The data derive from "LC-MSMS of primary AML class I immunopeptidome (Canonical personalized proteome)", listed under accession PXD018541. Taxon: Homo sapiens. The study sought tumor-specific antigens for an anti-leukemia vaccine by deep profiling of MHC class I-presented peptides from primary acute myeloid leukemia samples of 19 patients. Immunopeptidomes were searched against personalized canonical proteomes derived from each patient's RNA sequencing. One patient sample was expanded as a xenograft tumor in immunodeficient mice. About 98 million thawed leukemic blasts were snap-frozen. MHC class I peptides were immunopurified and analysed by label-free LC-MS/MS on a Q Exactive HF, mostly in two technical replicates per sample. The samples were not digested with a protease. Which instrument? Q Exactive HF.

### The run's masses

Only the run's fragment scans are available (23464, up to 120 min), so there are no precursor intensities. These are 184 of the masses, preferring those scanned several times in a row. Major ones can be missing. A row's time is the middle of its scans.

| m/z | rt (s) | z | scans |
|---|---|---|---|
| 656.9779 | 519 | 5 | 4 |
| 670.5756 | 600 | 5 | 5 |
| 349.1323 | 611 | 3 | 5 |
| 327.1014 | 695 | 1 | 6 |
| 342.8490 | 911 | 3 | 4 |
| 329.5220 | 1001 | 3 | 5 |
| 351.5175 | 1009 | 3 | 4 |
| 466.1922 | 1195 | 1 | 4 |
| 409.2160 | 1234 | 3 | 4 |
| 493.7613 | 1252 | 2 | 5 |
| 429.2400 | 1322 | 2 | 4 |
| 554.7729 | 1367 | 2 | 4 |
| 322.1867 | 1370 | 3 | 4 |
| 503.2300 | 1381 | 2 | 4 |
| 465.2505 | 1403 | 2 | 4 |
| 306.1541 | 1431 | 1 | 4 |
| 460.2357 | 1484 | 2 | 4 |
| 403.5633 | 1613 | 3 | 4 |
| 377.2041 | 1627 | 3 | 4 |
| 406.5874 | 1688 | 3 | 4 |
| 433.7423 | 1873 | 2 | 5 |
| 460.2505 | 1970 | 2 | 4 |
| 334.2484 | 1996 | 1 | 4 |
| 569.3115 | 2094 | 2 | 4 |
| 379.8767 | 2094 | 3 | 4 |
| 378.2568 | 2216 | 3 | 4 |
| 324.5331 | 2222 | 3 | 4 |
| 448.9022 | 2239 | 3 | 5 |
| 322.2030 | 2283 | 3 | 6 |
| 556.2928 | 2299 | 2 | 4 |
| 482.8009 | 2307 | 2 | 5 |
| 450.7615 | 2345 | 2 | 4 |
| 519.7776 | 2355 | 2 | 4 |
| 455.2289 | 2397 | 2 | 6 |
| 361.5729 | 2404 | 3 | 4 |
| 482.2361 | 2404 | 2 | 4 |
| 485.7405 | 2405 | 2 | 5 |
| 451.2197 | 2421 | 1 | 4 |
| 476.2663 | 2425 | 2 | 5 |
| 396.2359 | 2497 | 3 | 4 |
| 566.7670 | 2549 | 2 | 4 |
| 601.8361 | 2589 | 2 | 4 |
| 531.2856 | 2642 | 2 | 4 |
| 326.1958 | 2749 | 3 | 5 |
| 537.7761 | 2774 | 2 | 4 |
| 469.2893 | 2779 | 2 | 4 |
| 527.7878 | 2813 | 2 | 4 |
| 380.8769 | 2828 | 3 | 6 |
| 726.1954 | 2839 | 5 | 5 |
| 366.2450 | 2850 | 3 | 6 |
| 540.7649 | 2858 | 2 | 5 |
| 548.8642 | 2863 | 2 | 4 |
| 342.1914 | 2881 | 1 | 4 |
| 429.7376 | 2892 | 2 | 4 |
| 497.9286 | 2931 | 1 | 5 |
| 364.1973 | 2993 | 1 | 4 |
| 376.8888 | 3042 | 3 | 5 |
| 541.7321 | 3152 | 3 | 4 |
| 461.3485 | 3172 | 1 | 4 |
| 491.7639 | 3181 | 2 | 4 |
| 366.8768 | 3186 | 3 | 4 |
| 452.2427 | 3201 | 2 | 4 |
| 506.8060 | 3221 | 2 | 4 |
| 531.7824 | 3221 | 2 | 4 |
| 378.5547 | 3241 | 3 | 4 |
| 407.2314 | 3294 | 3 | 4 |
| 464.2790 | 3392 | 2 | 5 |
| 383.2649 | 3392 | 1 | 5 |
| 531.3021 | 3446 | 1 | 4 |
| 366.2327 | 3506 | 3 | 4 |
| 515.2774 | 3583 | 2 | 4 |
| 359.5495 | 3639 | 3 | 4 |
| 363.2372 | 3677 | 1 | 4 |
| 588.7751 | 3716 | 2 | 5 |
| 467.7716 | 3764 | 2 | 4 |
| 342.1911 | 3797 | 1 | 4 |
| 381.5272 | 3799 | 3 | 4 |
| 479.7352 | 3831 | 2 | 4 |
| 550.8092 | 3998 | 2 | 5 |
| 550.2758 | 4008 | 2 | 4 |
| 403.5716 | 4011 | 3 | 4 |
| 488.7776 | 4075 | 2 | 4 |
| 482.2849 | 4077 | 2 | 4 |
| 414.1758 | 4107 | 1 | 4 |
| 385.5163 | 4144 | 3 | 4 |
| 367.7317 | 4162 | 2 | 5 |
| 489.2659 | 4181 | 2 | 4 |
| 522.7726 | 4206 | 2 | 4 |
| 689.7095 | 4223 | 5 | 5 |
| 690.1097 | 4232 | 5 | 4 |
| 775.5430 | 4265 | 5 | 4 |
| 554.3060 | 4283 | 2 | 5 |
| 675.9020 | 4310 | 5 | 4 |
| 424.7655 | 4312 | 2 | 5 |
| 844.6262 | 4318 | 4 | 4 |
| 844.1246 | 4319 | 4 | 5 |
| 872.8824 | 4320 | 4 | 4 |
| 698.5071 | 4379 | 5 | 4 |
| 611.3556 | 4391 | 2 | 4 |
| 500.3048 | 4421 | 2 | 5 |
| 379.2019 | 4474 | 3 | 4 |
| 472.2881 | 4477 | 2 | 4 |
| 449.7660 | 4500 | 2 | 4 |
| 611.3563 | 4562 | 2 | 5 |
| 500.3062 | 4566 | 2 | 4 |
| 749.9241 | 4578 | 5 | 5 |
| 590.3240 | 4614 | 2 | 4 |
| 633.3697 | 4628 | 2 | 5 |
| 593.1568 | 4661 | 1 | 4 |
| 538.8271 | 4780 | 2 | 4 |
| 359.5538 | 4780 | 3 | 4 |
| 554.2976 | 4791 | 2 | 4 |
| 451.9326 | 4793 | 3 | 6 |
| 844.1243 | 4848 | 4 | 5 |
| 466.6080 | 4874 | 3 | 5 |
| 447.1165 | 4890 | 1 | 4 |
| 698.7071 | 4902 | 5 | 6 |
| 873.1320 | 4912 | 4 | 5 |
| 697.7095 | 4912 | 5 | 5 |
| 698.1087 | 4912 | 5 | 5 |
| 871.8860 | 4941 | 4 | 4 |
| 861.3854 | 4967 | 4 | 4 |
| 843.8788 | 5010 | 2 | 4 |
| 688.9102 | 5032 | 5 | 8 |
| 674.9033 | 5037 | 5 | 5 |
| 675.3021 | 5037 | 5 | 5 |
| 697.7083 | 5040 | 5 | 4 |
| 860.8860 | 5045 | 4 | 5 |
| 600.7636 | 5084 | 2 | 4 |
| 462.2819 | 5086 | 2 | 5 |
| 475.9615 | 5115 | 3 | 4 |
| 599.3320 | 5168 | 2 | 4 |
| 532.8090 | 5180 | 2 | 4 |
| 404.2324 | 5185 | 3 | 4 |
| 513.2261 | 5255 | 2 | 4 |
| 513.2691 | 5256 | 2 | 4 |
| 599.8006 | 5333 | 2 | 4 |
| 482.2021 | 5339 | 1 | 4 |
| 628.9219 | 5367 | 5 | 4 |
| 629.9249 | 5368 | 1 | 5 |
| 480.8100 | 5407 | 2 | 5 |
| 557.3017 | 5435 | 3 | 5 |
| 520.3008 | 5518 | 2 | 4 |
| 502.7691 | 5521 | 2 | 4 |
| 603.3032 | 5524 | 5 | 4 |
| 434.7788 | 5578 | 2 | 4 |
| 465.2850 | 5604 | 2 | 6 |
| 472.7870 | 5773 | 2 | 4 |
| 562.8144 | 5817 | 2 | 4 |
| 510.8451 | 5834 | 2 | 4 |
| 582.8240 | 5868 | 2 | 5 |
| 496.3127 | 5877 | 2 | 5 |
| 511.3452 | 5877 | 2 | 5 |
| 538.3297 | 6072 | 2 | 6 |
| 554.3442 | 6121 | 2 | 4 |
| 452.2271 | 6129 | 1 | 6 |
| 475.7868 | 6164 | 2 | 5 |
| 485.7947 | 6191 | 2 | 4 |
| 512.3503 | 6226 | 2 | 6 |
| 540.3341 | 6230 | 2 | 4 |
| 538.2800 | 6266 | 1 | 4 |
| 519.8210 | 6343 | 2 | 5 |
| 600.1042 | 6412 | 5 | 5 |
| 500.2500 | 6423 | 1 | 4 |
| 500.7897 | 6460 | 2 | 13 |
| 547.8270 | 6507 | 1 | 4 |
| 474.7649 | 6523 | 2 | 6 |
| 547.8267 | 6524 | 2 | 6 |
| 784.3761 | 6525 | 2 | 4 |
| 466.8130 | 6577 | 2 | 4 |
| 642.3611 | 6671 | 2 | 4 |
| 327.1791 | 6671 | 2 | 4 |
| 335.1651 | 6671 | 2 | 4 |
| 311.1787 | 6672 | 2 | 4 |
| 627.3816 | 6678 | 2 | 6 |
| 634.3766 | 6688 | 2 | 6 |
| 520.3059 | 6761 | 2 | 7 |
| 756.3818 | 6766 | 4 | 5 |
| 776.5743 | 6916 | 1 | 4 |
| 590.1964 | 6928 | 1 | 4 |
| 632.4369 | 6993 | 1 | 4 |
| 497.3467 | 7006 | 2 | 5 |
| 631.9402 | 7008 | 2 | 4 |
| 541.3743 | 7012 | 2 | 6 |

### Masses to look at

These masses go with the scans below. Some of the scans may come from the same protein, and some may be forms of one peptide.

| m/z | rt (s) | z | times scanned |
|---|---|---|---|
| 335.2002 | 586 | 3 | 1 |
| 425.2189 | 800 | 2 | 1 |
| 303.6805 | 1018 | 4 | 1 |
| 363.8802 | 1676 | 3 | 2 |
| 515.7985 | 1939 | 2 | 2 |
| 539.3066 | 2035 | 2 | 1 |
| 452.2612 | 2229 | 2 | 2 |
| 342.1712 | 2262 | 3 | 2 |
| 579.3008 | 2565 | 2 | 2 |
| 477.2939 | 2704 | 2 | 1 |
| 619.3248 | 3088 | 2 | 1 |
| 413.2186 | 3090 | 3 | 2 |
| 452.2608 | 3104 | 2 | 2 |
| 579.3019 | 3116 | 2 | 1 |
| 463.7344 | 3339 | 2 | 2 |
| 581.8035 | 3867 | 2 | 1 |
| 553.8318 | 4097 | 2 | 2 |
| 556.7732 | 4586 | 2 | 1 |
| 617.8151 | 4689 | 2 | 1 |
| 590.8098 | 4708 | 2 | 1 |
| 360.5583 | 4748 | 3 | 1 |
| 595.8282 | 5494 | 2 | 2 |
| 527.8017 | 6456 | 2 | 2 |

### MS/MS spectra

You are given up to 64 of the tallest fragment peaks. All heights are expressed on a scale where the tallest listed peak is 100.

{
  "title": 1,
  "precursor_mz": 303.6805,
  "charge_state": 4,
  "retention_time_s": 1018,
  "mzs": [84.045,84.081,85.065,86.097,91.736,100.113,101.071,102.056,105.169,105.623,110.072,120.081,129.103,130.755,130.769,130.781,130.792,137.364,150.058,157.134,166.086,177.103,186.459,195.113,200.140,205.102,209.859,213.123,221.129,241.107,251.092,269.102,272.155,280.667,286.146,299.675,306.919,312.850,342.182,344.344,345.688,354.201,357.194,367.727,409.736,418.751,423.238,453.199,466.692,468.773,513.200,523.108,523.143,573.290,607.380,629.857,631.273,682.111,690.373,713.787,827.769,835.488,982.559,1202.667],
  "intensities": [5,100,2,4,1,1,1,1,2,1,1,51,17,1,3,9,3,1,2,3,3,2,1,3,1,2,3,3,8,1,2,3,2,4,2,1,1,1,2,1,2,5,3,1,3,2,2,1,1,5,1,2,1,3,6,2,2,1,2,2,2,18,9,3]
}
ID: KTFKQRRTF
Est. probability: 0.99
Protein: Microtubule-associated protein 1 light chain 3 beta 2 (MAP1LC3B2, A6NCE7) (or a close relative)
Assignments:
- 84.045: imm. Q-NH3
- 84.081: imm. K-NH3
- 101.071: imm. Q
- 120.081: imm. F
- 166.086: y1
- 213.123: b2-NH3
- 345.688: y5-NH3++
- 354.201: y5++
- 409.736: y6-NH3++
- 423.238: y3
- 690.373: y5-NH3
- 835.488: y6
- 982.559: y7

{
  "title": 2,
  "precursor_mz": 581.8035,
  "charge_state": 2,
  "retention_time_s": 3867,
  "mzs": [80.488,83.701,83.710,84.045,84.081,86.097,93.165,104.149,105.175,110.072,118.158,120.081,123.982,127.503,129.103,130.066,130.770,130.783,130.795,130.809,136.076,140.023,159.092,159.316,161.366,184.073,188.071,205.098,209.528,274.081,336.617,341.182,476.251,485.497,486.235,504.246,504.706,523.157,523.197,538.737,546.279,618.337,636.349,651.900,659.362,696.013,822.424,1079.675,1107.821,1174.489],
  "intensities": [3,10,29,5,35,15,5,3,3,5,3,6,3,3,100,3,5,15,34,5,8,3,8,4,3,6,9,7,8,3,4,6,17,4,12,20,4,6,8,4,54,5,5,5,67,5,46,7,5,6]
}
ID: [-17.0265]-QTKYLGRQW
Est. probability: 0.99
Protein: Striatin-interacting protein 1 (STRIP1, Q5VSL9) (or a close relative)
Assignments:
- 84.045: a1
- 84.081: imm. K-NH3
- 86.097: imm. L/I
- 136.076: imm. Y
- 159.092: imm. W
- 205.098: y1
- 341.182: b3
- 476.251: a4
- 486.235: b4-H2O
- 504.246: b4
- 546.279: y4
- 659.362: y5
- 822.424: y6

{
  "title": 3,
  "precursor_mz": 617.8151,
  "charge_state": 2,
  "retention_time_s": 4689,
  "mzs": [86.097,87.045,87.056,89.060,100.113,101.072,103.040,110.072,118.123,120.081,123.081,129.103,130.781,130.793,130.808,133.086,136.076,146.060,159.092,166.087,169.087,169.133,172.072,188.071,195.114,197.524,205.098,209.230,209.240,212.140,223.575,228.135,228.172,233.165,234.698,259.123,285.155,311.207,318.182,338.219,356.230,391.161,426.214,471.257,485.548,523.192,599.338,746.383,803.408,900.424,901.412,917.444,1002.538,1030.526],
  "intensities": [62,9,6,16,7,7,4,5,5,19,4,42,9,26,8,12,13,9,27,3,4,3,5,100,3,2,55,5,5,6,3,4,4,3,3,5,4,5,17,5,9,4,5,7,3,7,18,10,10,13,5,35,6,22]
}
ID: KVQDFQGNLW
Est. probability: 0.99
Protein: tRNA (32-2'-O)-methyltransferase regulator THADA (THADA, Q6YHU6)
Assignments:
- 86.097: imm. L/I
- 87.056: imm. N
- 101.072: imm. Q
- 120.081: imm. F
- 159.092: imm. W
- 172.072: internal-GN
- 205.098: y1
- 228.135: internal-VQ
- 228.172: b2
- 285.155: internal-GNL
- 318.182: y2
- 338.219: b3-H2O
- 356.230: b3
- 391.161: internal-QDF
- 471.257: b4
- 746.383: b6
- 803.408: b7
- 900.424: b8-NH3
- 917.444: b8
- 1002.538: a9
- 1030.526: b9

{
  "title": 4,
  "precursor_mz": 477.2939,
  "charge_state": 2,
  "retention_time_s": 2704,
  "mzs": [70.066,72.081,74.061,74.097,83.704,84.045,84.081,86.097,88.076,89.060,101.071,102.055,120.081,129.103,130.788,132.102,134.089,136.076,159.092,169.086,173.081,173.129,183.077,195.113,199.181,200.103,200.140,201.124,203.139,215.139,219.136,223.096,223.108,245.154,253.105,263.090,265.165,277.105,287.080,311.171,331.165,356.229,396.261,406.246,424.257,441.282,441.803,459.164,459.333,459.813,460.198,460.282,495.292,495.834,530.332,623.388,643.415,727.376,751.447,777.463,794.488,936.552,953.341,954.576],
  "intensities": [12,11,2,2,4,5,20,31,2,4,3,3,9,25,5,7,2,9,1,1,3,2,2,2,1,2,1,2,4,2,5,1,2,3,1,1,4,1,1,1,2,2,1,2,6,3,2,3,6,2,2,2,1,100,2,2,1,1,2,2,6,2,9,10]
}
ID: [-17.0265]-QAKLKAQAL
Est. probability: 0.98
Protein: Major vault protein (MVP, Q14764)
Assignments:
- 84.045: a1
- 84.081: imm. K-NH3
- 86.097: imm. L/I
- 101.071: imm. Q
- 132.102: y1
- 183.077: b2
- 203.139: y2
- 311.171: b3
- 396.261: a4
- 406.246: b4-H2O
- 424.257: b4
- 530.332: y5
- 623.388: b6
- 643.415: y6
- 751.447: b7

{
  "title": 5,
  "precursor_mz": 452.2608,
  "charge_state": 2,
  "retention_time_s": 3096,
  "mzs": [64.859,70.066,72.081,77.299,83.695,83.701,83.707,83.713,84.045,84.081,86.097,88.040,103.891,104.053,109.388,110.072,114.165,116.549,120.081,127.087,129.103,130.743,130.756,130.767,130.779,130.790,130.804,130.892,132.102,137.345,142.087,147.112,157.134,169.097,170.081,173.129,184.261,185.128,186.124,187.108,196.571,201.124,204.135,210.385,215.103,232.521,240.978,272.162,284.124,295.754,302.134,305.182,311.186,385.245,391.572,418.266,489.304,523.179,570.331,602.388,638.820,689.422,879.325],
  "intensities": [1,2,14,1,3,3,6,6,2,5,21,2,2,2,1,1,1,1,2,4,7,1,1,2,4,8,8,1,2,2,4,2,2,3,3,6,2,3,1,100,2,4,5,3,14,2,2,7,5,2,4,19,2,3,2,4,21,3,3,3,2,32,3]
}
ID: DVSIALTGK
Est. probability: 0.99
Protein: WD repeat- and FYVE domain-containing protein 4 (WDFY4, Q6ZS81)
Assignments:
- 72.081: imm. V
- 84.081: imm. K-NH3
- 86.097: imm. L/I
- 88.040: a1
- 129.103: y1-H2O
- 147.112: y1
- 157.134: internal-IA-CO
- 185.128: internal-IA
- 186.124: y2-H2O
- 187.108: a2
- 201.124: y4-NH3++
- 204.135: y2
- 215.103: b2
- 272.162: internal-SIA
- 284.124: b3-H2O
- 302.134: b3
- 305.182: y3
- 385.245: internal-SIAL
- 418.266: y4
- 489.304: y5
- 602.388: y6
- 689.422: y7

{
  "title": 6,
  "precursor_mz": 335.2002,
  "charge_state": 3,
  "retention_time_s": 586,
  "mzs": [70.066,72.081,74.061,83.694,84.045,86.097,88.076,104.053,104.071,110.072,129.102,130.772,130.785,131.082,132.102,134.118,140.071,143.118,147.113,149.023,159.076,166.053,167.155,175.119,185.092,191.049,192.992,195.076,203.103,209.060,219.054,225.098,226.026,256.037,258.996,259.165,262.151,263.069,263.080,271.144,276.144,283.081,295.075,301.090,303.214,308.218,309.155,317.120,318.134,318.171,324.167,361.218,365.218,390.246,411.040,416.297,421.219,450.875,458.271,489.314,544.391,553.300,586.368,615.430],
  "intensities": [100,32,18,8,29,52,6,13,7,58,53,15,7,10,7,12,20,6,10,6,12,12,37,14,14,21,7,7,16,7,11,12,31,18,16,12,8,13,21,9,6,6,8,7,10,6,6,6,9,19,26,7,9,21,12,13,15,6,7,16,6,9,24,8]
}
ID: ETSAAKLKR
Est. probability: 0.90
Protein: Vesicle-associated membrane protein 2 (VAMP2, P63027) (or a close relative)
Assignments:
- 74.061: imm. T
- 84.045: imm. E-H2O
- 86.097: imm. L/I
- 175.119: y1
- 203.103: a2
- 303.214: y2
- 308.218: y5++
- 318.134: b3
- 416.297: y3
- 544.391: y4
- 615.430: y5
Probably mixed in: HSVPPVSRK, charge 3, m/z 336.20; its peaks: y1 147.113, b2 225.098, b3 324.167, y3 390.246, b4 421.219, y4 489.314, y5 586.368

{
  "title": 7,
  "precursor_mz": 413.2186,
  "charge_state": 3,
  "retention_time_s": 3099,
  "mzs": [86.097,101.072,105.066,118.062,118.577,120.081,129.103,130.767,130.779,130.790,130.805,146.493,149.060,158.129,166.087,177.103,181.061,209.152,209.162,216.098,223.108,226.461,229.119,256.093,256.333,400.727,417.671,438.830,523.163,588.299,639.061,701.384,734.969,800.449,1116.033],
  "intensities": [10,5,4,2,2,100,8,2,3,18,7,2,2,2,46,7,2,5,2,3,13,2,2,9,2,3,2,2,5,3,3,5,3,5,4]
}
ID: KSKEDLVSQGF
Est. probability: 0.99
Protein: Ubiquitin thioesterase OTUB1 (OTUB1, Q96FW1)
Assignments:
- 86.097: imm. L/I
- 101.072: imm. Q
- 120.081: imm. F
- 166.087: y1
- 216.098: internal-SQ
- 223.108: y2
- 229.119: internal-DL
- 400.727: b7++
- 588.299: b5
- 701.384: b6
- 800.449: b7

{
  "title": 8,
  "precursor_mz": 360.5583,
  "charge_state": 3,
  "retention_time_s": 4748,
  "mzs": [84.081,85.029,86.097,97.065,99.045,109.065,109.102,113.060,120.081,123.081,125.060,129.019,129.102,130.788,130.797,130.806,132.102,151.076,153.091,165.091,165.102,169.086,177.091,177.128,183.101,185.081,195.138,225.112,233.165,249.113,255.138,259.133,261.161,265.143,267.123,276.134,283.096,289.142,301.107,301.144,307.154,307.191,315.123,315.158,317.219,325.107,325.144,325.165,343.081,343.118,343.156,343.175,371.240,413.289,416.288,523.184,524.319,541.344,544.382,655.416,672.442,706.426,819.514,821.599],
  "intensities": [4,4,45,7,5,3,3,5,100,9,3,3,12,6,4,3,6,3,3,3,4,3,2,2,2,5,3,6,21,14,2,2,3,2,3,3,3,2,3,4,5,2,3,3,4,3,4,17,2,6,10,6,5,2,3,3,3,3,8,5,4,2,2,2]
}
ID: FLFQKVGKL
Est. probability: 0.80
Other contenders: FIFQKVGKL - 0.15
Mass alone cannot separate the I and L versions.
Protein: FUN14 domain-containing protein 1 (FUNDC1, Q8IVP5) (or a close relative)
Assignments, taking the likeliest candidate:
- 84.081: imm. K-NH3
- 86.097: imm. L/I
- 120.081: imm. F
- 132.102: y1
- 233.165: a2
- 261.161: b2
- 276.134: internal-FQ
- 317.219: y3
- 413.289: internal-KVGK
- 416.288: y4
- 544.382: y5
- 655.416: y6-NH3
- 672.442: y6
- 819.514: y7

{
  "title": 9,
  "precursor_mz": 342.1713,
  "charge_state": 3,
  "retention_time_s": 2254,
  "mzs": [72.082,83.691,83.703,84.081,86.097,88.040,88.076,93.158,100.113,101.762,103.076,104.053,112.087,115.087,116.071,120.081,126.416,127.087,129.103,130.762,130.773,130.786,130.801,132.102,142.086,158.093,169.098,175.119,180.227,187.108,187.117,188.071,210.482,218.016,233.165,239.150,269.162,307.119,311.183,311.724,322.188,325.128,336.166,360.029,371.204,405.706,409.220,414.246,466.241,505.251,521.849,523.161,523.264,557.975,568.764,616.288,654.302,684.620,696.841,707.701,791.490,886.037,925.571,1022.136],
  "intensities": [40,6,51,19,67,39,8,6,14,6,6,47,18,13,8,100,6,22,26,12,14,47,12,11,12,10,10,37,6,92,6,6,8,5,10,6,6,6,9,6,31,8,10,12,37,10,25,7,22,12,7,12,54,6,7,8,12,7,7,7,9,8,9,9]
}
ID: DVRMGGSFR
Est. probability: 0.99
Protein: Neuroepithelial cell-transforming gene 1 protein (NET1, Q7Z628)
Assignments:
- 72.082: imm. V
- 88.040: a1
- 104.053: imm. M
- 112.087: imm. R-NH3
- 120.081: imm. F
- 158.093: y1-NH3
- 175.119: y1
- 187.108: a2
- 322.188: y2
- 336.166: parent-H2O+++
- 371.204: b3
- 405.706: y7++
- 409.220: y3
- 466.241: y4
- 505.251: y5-H2O
- 523.264: y5
- 616.288: b6
- 654.302: y6

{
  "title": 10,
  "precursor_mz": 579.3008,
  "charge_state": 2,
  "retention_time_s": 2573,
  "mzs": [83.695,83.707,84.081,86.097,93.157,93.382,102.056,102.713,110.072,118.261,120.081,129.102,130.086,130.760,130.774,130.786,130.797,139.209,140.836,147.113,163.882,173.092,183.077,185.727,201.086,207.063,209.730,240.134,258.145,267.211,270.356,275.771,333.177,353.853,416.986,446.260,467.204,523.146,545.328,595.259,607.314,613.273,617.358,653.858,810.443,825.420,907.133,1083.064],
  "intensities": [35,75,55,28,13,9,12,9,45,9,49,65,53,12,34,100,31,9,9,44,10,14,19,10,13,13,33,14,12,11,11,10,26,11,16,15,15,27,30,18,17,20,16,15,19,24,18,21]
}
ID: EAFHQVLGEK
Est. probability: 0.99
Protein: BCL11 transcription factor A (BCL11A, Q9H165)
Assignments:
- 84.081: imm. K-NH3
- 86.097: imm. L/I
- 102.056: a1
- 110.072: imm. H
- 120.081: imm. F
- 129.102: y1-H2O
- 130.086: y1-NH3
- 147.113: y1
- 173.092: a2
- 183.077: b2-H2O
- 201.086: b2
- 258.145: y2-H2O
- 333.177: y3
- 446.260: y4
- 467.204: b4-H2O
- 545.328: y5
- 595.259: b5-H2O
- 613.273: b5
- 810.443: y7
- 825.420: b7

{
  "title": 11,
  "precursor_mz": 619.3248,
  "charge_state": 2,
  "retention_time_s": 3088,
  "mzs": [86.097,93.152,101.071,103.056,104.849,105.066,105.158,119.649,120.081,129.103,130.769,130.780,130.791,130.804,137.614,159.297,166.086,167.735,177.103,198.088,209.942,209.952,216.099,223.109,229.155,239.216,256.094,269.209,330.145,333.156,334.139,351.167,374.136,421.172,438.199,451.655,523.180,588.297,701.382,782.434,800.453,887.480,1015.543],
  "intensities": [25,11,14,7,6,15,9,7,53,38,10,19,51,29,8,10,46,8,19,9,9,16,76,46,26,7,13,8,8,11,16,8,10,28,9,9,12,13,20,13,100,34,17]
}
Same neutral mass as scan 7, in a different charge state and at about the same time. Shared peaks include scan 7's b5, b6, b7, y1 and y2.
ID: KSKEDLVSQGF
Est. probability: 0.99
Protein: Ubiquitin thioesterase OTUB1 (OTUB1, Q96FW1)
Assignments:
- 86.097: imm. L/I
- 101.071: imm. Q
- 120.081: imm. F
- 166.086: y1
- 198.088: internal-SQ-H2O
- 216.099: internal-SQ
- 223.109: y2
- 333.156: y3-H2O
- 334.139: y3-NH3
- 351.167: y3
- 421.172: y4-NH3
- 438.199: y4
- 588.297: b5
- 701.382: b6
- 782.434: b7-H2O
- 800.453: b7
- 887.480: b8
- 1015.543: b9

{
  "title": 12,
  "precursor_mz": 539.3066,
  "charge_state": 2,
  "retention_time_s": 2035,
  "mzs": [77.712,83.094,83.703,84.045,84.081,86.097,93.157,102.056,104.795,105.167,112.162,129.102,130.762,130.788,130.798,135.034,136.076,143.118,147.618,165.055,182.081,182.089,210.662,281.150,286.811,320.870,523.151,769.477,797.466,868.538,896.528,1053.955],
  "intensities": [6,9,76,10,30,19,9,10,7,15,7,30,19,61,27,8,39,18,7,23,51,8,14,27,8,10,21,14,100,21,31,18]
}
ID: unidentified

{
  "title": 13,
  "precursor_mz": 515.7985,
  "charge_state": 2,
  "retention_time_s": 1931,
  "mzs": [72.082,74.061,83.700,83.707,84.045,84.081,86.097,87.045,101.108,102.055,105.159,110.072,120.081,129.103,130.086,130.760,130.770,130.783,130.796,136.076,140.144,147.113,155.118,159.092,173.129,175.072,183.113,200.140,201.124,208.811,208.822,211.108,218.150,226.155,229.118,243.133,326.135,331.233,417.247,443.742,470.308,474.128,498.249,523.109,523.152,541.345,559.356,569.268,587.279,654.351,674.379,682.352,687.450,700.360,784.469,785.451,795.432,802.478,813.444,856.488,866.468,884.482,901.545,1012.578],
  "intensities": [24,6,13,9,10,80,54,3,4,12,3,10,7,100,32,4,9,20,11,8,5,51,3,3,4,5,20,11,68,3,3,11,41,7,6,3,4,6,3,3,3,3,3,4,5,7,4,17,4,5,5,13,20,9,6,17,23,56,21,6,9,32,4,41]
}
ID: EVDSRLIAK
Est. probability: 0.99
Protein: WD repeat- and FYVE domain-containing protein 4 (WDFY4, Q6ZS81)
Assignments:
- 72.082: imm. V
- 84.045: imm. E-H2O
- 84.081: imm. K-NH3
- 86.097: imm. L/I
- 101.108: imm. K
- 102.055: a1
- 129.103: y1-H2O
- 130.086: y1-NH3
- 147.113: y1
- 200.140: y2-H2O
- 201.124: a2
- 211.108: b2-H2O
- 218.150: y2
- 229.118: b2
- 326.135: b3-H2O
- 331.233: y3
- 470.308: internal-SRLI
- 569.268: b5-H2O
- 587.279: b5
- 682.352: b6-H2O
- 687.450: y6
- 700.360: b6
- 784.469: y7-H2O
- 785.451: y7-NH3
- 795.432: b7-H2O
- 802.478: y7
- 813.444: b7
- 856.488: a8
- 866.468: b8-H2O
- 884.482: b8
- 901.545: y8

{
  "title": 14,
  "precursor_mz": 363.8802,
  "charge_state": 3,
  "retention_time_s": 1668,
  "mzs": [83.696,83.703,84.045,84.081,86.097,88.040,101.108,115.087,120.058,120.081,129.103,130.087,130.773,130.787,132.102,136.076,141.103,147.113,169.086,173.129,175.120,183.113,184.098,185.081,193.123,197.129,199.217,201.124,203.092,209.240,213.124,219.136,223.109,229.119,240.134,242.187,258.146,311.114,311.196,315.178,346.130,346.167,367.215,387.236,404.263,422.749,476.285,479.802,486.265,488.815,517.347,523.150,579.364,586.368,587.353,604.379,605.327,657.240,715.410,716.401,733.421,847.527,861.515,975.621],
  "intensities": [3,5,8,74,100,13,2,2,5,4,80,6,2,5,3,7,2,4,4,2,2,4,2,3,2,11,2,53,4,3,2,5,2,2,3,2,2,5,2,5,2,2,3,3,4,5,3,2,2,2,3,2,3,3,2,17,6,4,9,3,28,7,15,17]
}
ID: DLKESLRTK
Est. probability: 0.99
Protein: WD repeat- and FYVE domain-containing protein 4 (WDFY4, Q6ZS81)
Assignments:
- 84.045: imm. E-H2O
- 84.081: imm. K-NH3
- 86.097: imm. L/I
- 88.040: a1
- 101.108: imm. K
- 129.103: y1-H2O
- 130.087: y1-NH3
- 147.113: y1
- 201.124: a2
- 229.119: b2
- 240.134: internal-KE-H2O
- 242.187: internal-LK
- 258.146: internal-KE
- 367.215: y6++
- 387.236: y3-NH3
- 404.263: y3
- 422.749: y7-NH3++
- 486.265: internal-ESLR
- 517.347: y4
- 586.368: y5-H2O
- 587.353: y5-NH3
- 604.379: y5
- 715.410: y6-H2O
- 716.401: y6-NH3
- 733.421: y6
- 861.515: y7

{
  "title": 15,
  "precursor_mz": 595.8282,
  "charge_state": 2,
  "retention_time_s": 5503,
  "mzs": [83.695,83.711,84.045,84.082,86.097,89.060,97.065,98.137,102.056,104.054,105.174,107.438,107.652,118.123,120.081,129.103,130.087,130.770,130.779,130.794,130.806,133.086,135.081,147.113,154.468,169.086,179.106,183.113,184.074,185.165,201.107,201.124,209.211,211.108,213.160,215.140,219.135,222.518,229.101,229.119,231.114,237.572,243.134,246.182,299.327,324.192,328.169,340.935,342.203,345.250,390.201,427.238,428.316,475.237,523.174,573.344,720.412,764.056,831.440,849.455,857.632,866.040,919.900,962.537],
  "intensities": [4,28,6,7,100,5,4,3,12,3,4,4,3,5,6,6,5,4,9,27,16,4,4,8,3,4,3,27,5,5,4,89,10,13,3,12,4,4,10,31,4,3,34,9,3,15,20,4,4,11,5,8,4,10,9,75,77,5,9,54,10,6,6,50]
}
ID: EVLEFPMVVK
Est. probability: 0.99
Protein: Beta-citrylglutamate synthase B (RIMKLB, Q9ULI2)
Assignments:
- 84.045: imm. E-H2O
- 84.082: imm. K-NH3
- 86.097: imm. L/I
- 102.056: a1
- 104.054: imm. M
- 120.081: imm. F
- 129.103: y1-H2O
- 130.087: y1-NH3
- 147.113: y1
- 185.165: internal-VL-CO
- 201.107: internal-PM-CO
- 201.124: a2
- 211.108: b2-H2O
- 213.160: internal-VL
- 215.140: internal-LE-CO
- 229.101: internal-PM
- 229.119: b2
- 243.134: internal-LE
- 246.182: y2
- 324.192: b3-H2O
- 328.169: internal-PMV
- 342.203: b3
- 345.250: y3
- 390.201: internal-LEF
- 427.238: internal-PMVV
- 475.237: internal-FPMV
- 573.344: y5
- 720.412: y6
- 831.440: y7-H2O
- 849.455: y7
- 962.537: y8

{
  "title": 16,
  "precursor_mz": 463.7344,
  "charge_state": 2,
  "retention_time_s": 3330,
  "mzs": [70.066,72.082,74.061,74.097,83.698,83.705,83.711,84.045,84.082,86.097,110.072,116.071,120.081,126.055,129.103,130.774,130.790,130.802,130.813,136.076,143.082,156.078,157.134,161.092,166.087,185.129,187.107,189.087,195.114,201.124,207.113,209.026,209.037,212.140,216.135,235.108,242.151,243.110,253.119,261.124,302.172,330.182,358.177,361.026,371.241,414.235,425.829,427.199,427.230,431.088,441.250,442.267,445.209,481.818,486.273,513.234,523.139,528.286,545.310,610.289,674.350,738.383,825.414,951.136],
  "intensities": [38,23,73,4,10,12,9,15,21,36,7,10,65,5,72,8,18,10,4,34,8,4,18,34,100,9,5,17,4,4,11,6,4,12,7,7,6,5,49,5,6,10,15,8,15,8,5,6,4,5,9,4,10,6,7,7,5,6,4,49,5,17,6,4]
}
ID: TSKPPYSF
Est. probability: 0.99
Protein: Forkhead box protein N2 (FOXN2, P32314)
Assignments:
- 70.066: imm. P
- 74.061: a1
- 84.082: imm. K-NH3
- 120.081: imm. F
- 136.076: imm. Y
- 161.092: a2
- 166.087: y1
- 189.087: b2
- 195.114: internal-PP
- 216.135: internal-SK
- 235.108: y2-H2O
- 253.119: y2
- 261.124: internal-PY
- 358.177: internal-PPY
- 414.235: b4
- 445.209: internal-PPYS
- 486.273: internal-KPPY
- 513.234: y4
- 610.289: y5
- 674.350: b6
- 738.383: y6
- 825.414: y7

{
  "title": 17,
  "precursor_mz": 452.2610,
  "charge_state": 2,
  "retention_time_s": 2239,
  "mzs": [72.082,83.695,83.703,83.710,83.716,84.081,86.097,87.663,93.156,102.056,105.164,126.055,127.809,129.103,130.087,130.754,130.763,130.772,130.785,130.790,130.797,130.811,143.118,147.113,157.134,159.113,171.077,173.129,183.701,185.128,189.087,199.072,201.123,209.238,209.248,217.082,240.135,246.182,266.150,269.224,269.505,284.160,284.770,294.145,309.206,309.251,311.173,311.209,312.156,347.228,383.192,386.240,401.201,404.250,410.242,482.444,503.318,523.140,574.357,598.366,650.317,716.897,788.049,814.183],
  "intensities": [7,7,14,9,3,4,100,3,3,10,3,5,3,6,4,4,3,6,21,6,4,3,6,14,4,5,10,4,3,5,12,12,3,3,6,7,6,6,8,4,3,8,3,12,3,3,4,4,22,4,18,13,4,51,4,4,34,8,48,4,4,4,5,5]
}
ID: ESIAVGTVK
Est. probability: 0.99
Protein: DNA (cytosine-5)-methyltransferase 3B (DNMT3B, Q9UBC3)
Assignments:
- 72.082: imm. V
- 84.081: imm. K-NH3
- 86.097: imm. L/I
- 102.056: a1
- 129.103: y1-H2O
- 130.087: y1-NH3
- 147.113: y1
- 157.134: internal-IA-CO
- 173.129: internal-SI-CO
- 185.128: internal-IA
- 189.087: a2
- 199.072: b2-H2O
- 201.123: internal-SI
- 217.082: b2
- 246.182: y2
- 312.156: b3-H2O
- 347.228: y3
- 383.192: b4-H2O
- 386.240: y4-H2O
- 401.201: b4
- 404.250: y4
- 503.318: y5
- 574.357: y6

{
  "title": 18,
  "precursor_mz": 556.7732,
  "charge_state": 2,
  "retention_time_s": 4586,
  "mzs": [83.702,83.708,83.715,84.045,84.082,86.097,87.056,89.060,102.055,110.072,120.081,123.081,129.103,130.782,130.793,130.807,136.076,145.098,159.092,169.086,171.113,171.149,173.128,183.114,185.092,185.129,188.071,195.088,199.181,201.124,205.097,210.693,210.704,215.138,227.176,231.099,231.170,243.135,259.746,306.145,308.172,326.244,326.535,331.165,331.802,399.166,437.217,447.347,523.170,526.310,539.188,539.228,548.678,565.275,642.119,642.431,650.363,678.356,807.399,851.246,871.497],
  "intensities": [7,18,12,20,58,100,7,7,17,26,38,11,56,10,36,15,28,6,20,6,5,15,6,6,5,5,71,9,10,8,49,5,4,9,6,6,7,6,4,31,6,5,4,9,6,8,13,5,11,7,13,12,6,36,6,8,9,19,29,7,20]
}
ID: HGLEQLETW
Est. probability: 0.99
Protein: Signal transducer and activator of transcription 2 (STAT2, P52630)
Assignments:
- 84.045: imm. E-H2O
- 86.097: imm. L/I
- 102.055: imm. E
- 110.072: imm. H
- 159.092: imm. W
- 195.088: b2
- 205.097: y1
- 306.145: y2
- 308.172: b3
- 331.165: b6-NH3++
- 437.217: b4
- 565.275: b5
- 650.363: a6
- 678.356: b6
- 807.399: b7

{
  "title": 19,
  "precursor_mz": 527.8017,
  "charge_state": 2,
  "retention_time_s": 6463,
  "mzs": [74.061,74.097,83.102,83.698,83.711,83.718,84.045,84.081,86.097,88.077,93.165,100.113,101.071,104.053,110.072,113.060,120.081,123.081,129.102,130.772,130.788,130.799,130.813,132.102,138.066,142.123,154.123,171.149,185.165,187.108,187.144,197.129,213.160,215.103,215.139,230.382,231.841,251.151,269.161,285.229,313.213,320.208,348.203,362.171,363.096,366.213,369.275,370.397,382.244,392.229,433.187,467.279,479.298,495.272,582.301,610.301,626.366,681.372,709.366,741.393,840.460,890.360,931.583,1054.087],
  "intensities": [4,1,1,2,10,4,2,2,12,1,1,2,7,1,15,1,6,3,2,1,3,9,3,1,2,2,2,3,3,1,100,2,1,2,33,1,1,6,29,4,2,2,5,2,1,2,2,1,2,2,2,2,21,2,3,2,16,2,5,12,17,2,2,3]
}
ID: TLVDFPLHL
Est. probability: 0.99
Protein: MAP kinase-activating death domain protein (MADD, Q8WXG6)
Assignments:
- 74.061: a1
- 86.097: imm. L/I
- 110.072: imm. H
- 120.081: imm. F
- 132.102: y1
- 185.165: internal-LV-CO
- 187.108: internal-VD-CO
- 187.144: a2
- 197.129: b2-H2O
- 213.160: internal-LV
- 215.103: internal-VD
- 215.139: b2
- 251.151: y2-H2O
- 269.161: y2
- 348.203: internal-PLH
- 362.171: internal-VDF
- 382.244: y3
- 479.298: y4
- 495.272: internal-FPLH
- 626.366: y5
- 741.393: y6
- 840.460: y7

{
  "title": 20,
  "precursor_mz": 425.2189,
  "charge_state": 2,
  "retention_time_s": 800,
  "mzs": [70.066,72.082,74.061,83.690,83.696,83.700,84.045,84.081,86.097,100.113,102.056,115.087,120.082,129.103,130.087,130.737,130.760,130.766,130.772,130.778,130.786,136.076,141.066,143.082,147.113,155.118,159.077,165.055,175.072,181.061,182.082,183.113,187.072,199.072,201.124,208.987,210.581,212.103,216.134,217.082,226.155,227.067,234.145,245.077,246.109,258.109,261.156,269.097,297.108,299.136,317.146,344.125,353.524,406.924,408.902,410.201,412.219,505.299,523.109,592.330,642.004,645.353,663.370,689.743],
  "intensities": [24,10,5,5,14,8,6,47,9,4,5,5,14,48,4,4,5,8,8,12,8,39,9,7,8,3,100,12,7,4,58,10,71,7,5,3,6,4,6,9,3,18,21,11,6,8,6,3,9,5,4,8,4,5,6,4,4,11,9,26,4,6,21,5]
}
ID: DAASGTISK
Est. probability: 0.99
Protein: DNA methyltransferase 1-associated protein 1 (DMAP1, Q9NPF5)
Assignments:
- 74.061: imm. T
- 84.081: imm. K-NH3
- 86.097: imm. L/I
- 129.103: y1-H2O
- 130.087: y1-NH3
- 147.113: y1
- 159.077: a2
- 187.072: b2
- 216.134: y2-H2O
- 234.145: y2
- 246.109: internal-SGT
- 258.109: b3
- 317.146: internal-ASGT
- 505.299: y5
- 592.330: y6
- 645.353: y7-H2O
- 663.370: y7

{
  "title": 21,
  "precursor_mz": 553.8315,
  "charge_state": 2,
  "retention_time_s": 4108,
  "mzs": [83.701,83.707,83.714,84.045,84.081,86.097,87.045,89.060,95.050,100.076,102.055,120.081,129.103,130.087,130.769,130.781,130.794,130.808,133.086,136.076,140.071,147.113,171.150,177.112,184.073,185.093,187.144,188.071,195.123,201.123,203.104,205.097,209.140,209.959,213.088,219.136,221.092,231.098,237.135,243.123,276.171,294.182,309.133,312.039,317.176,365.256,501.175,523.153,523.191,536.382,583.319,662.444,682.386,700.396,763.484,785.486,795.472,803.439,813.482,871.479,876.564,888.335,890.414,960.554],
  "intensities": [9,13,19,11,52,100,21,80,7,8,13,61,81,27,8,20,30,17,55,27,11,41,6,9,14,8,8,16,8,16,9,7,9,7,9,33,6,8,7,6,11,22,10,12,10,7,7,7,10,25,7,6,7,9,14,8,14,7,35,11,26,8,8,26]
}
ID: ETLTRVLFK
Est. probability: 0.99
Protein: Actin-related protein 10 (ACTR10, Q9NZ32)
Assignments:
- 84.045: imm. E-H2O
- 84.081: imm. K-NH3
- 86.097: imm. L/I
- 102.055: a1
- 120.081: imm. F
- 129.103: y1-H2O
- 130.087: y1-NH3
- 147.113: y1
- 203.104: a2
- 213.088: b2-H2O
- 231.098: b2
- 276.171: y2-H2O
- 294.182: y2
- 583.319: b5-H2O
- 682.386: b6-H2O
- 700.396: b6
- 763.484: y6
- 785.486: a7
- 795.472: b7-H2O
- 813.482: b7
- 876.564: y7
- 960.554: b8

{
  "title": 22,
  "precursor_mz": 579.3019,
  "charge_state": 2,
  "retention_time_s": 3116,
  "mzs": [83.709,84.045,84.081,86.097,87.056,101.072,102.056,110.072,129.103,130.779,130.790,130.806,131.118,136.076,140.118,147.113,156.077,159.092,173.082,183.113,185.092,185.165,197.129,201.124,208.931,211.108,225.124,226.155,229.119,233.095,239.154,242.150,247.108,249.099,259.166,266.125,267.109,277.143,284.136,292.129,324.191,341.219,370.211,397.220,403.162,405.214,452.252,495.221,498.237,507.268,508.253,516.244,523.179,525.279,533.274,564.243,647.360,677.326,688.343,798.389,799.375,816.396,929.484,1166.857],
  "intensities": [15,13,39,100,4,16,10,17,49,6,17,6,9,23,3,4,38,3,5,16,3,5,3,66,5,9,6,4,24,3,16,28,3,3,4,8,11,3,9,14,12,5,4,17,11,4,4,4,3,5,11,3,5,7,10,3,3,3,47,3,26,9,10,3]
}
ID: EVLQYQLQH
Est. probability: 0.99
Protein: Macrophage immunometabolism regulator (MACIR, Q96GV9)
Assignments:
- 84.045: imm. E-H2O
- 86.097: imm. L/I
- 101.072: imm. Q
- 102.056: a1
- 110.072: imm. H
- 136.076: imm. Y
- 156.077: y1
- 201.124: a2
- 211.108: b2-H2O
- 229.119: b2
- 242.150: internal-LQ
- 266.125: y2-H2O
- 267.109: y2-NH3
- 284.136: y2
- 292.129: internal-QY
- 324.191: b3-H2O
- 341.219: internal-VLQ
- 370.211: internal-QLQ
- 397.220: y3
- 405.214: internal-LQY
- 452.252: b4-H2O
- 507.268: y4-H2O
- 508.253: y4-NH3
- 525.279: y4
- 533.274: internal-LQYQ
- 688.343: y5
- 799.375: y6-NH3
- 816.396: y6
- 929.484: y7

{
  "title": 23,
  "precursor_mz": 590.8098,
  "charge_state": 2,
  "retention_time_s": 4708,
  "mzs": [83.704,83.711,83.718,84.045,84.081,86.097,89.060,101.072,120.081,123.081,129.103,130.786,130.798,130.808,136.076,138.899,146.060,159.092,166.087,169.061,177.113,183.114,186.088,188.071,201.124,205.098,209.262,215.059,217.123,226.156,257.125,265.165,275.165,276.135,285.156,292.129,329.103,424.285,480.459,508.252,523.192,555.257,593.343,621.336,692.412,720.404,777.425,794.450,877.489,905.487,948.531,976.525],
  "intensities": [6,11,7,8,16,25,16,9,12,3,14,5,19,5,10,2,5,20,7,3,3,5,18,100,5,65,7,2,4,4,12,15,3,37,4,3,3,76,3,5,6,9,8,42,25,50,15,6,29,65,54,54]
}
ID: RTYSLVGQAW
Est. probability: 0.99
Protein: Linker for activation of T-cells family member 2 (LAT2, Q9GZY6)
Assignments:
- 84.045: imm. Q-NH3
- 86.097: imm. L/I
- 101.072: imm. Q
- 136.076: imm. Y
- 159.092: imm. W
- 183.114: internal-SL-H2O
- 186.088: internal-GQ
- 201.124: internal-SL
- 205.098: y1
- 257.125: internal-GQA
- 276.135: y2
- 285.156: internal-VGQ
- 508.252: b4
- 593.343: a5
- 621.336: b5
- 692.412: a6
- 720.404: b6
- 777.425: b7
- 877.489: a8
- 905.487: b8
- 948.531: a9
- 976.525: b9

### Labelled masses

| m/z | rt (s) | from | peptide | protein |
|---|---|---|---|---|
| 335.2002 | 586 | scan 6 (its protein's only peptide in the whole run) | ETSAAKLKR | VAMP2 (or a close relative) (rests on one peptide) |
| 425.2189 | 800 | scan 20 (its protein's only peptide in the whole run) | DAASGTISK | DMAP1 (rests on one peptide) |
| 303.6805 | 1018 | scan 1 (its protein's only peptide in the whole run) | KTFKQRRTF | MAP1LC3B2 (or a close relative) (rests on one peptide) |
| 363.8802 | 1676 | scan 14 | DLKESLRTK | WDFY4 |
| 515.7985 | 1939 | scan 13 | EVDSRLIAK | WDFY4 |
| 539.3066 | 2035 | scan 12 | unlabelled | - |
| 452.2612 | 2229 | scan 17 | ESIAVGTVK | DNMT3B |
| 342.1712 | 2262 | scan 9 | DVRMGGSFR | NET1 |
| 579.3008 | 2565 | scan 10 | EAFHQVLGEK | BCL11A |
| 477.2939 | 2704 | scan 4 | [-17.0265]-QAKLKAQAL | MVP |
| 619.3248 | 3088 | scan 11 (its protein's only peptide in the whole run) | KSKEDLVSQGF | OTUB1 (rests on one peptide) |
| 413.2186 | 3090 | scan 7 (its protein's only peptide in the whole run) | KSKEDLVSQGF | OTUB1 (rests on one peptide) |
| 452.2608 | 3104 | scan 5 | DVSIALTGK | WDFY4 |
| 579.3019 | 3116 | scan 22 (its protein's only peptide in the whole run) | EVLQYQLQH | MACIR (rests on one peptide) |
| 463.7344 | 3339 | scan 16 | TSKPPYSF | FOXN2 |
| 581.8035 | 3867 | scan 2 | [-17.0265]-QTKYLGRQW | STRIP1 (or a close relative) |
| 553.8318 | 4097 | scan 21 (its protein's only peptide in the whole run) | ETLTRVLFK | ACTR10 (rests on one peptide) |
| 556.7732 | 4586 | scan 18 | HGLEQLETW | STAT2 |
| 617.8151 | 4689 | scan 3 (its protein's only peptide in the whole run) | KVQDFQGNLW | THADA (rests on one peptide) |
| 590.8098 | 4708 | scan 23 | RTYSLVGQAW | LAT2 |
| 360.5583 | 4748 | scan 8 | FLFQKVGKL (I or L uncertain) | FUNDC1 (or a close relative) |
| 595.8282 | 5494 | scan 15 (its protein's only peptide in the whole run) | EVLEFPMVVK | RIMKLB (rests on one peptide) |
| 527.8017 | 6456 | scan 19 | TLVDFPLHL | MADD |

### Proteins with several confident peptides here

- Scans 5, 13 and 14: 3 peptides of WD repeat- and FYVE domain-containing protein 4 (WDFY4, Q6ZS81). These scans cover residues 783-791, 1309-1317 and 3140-3148 of its 3184 residues.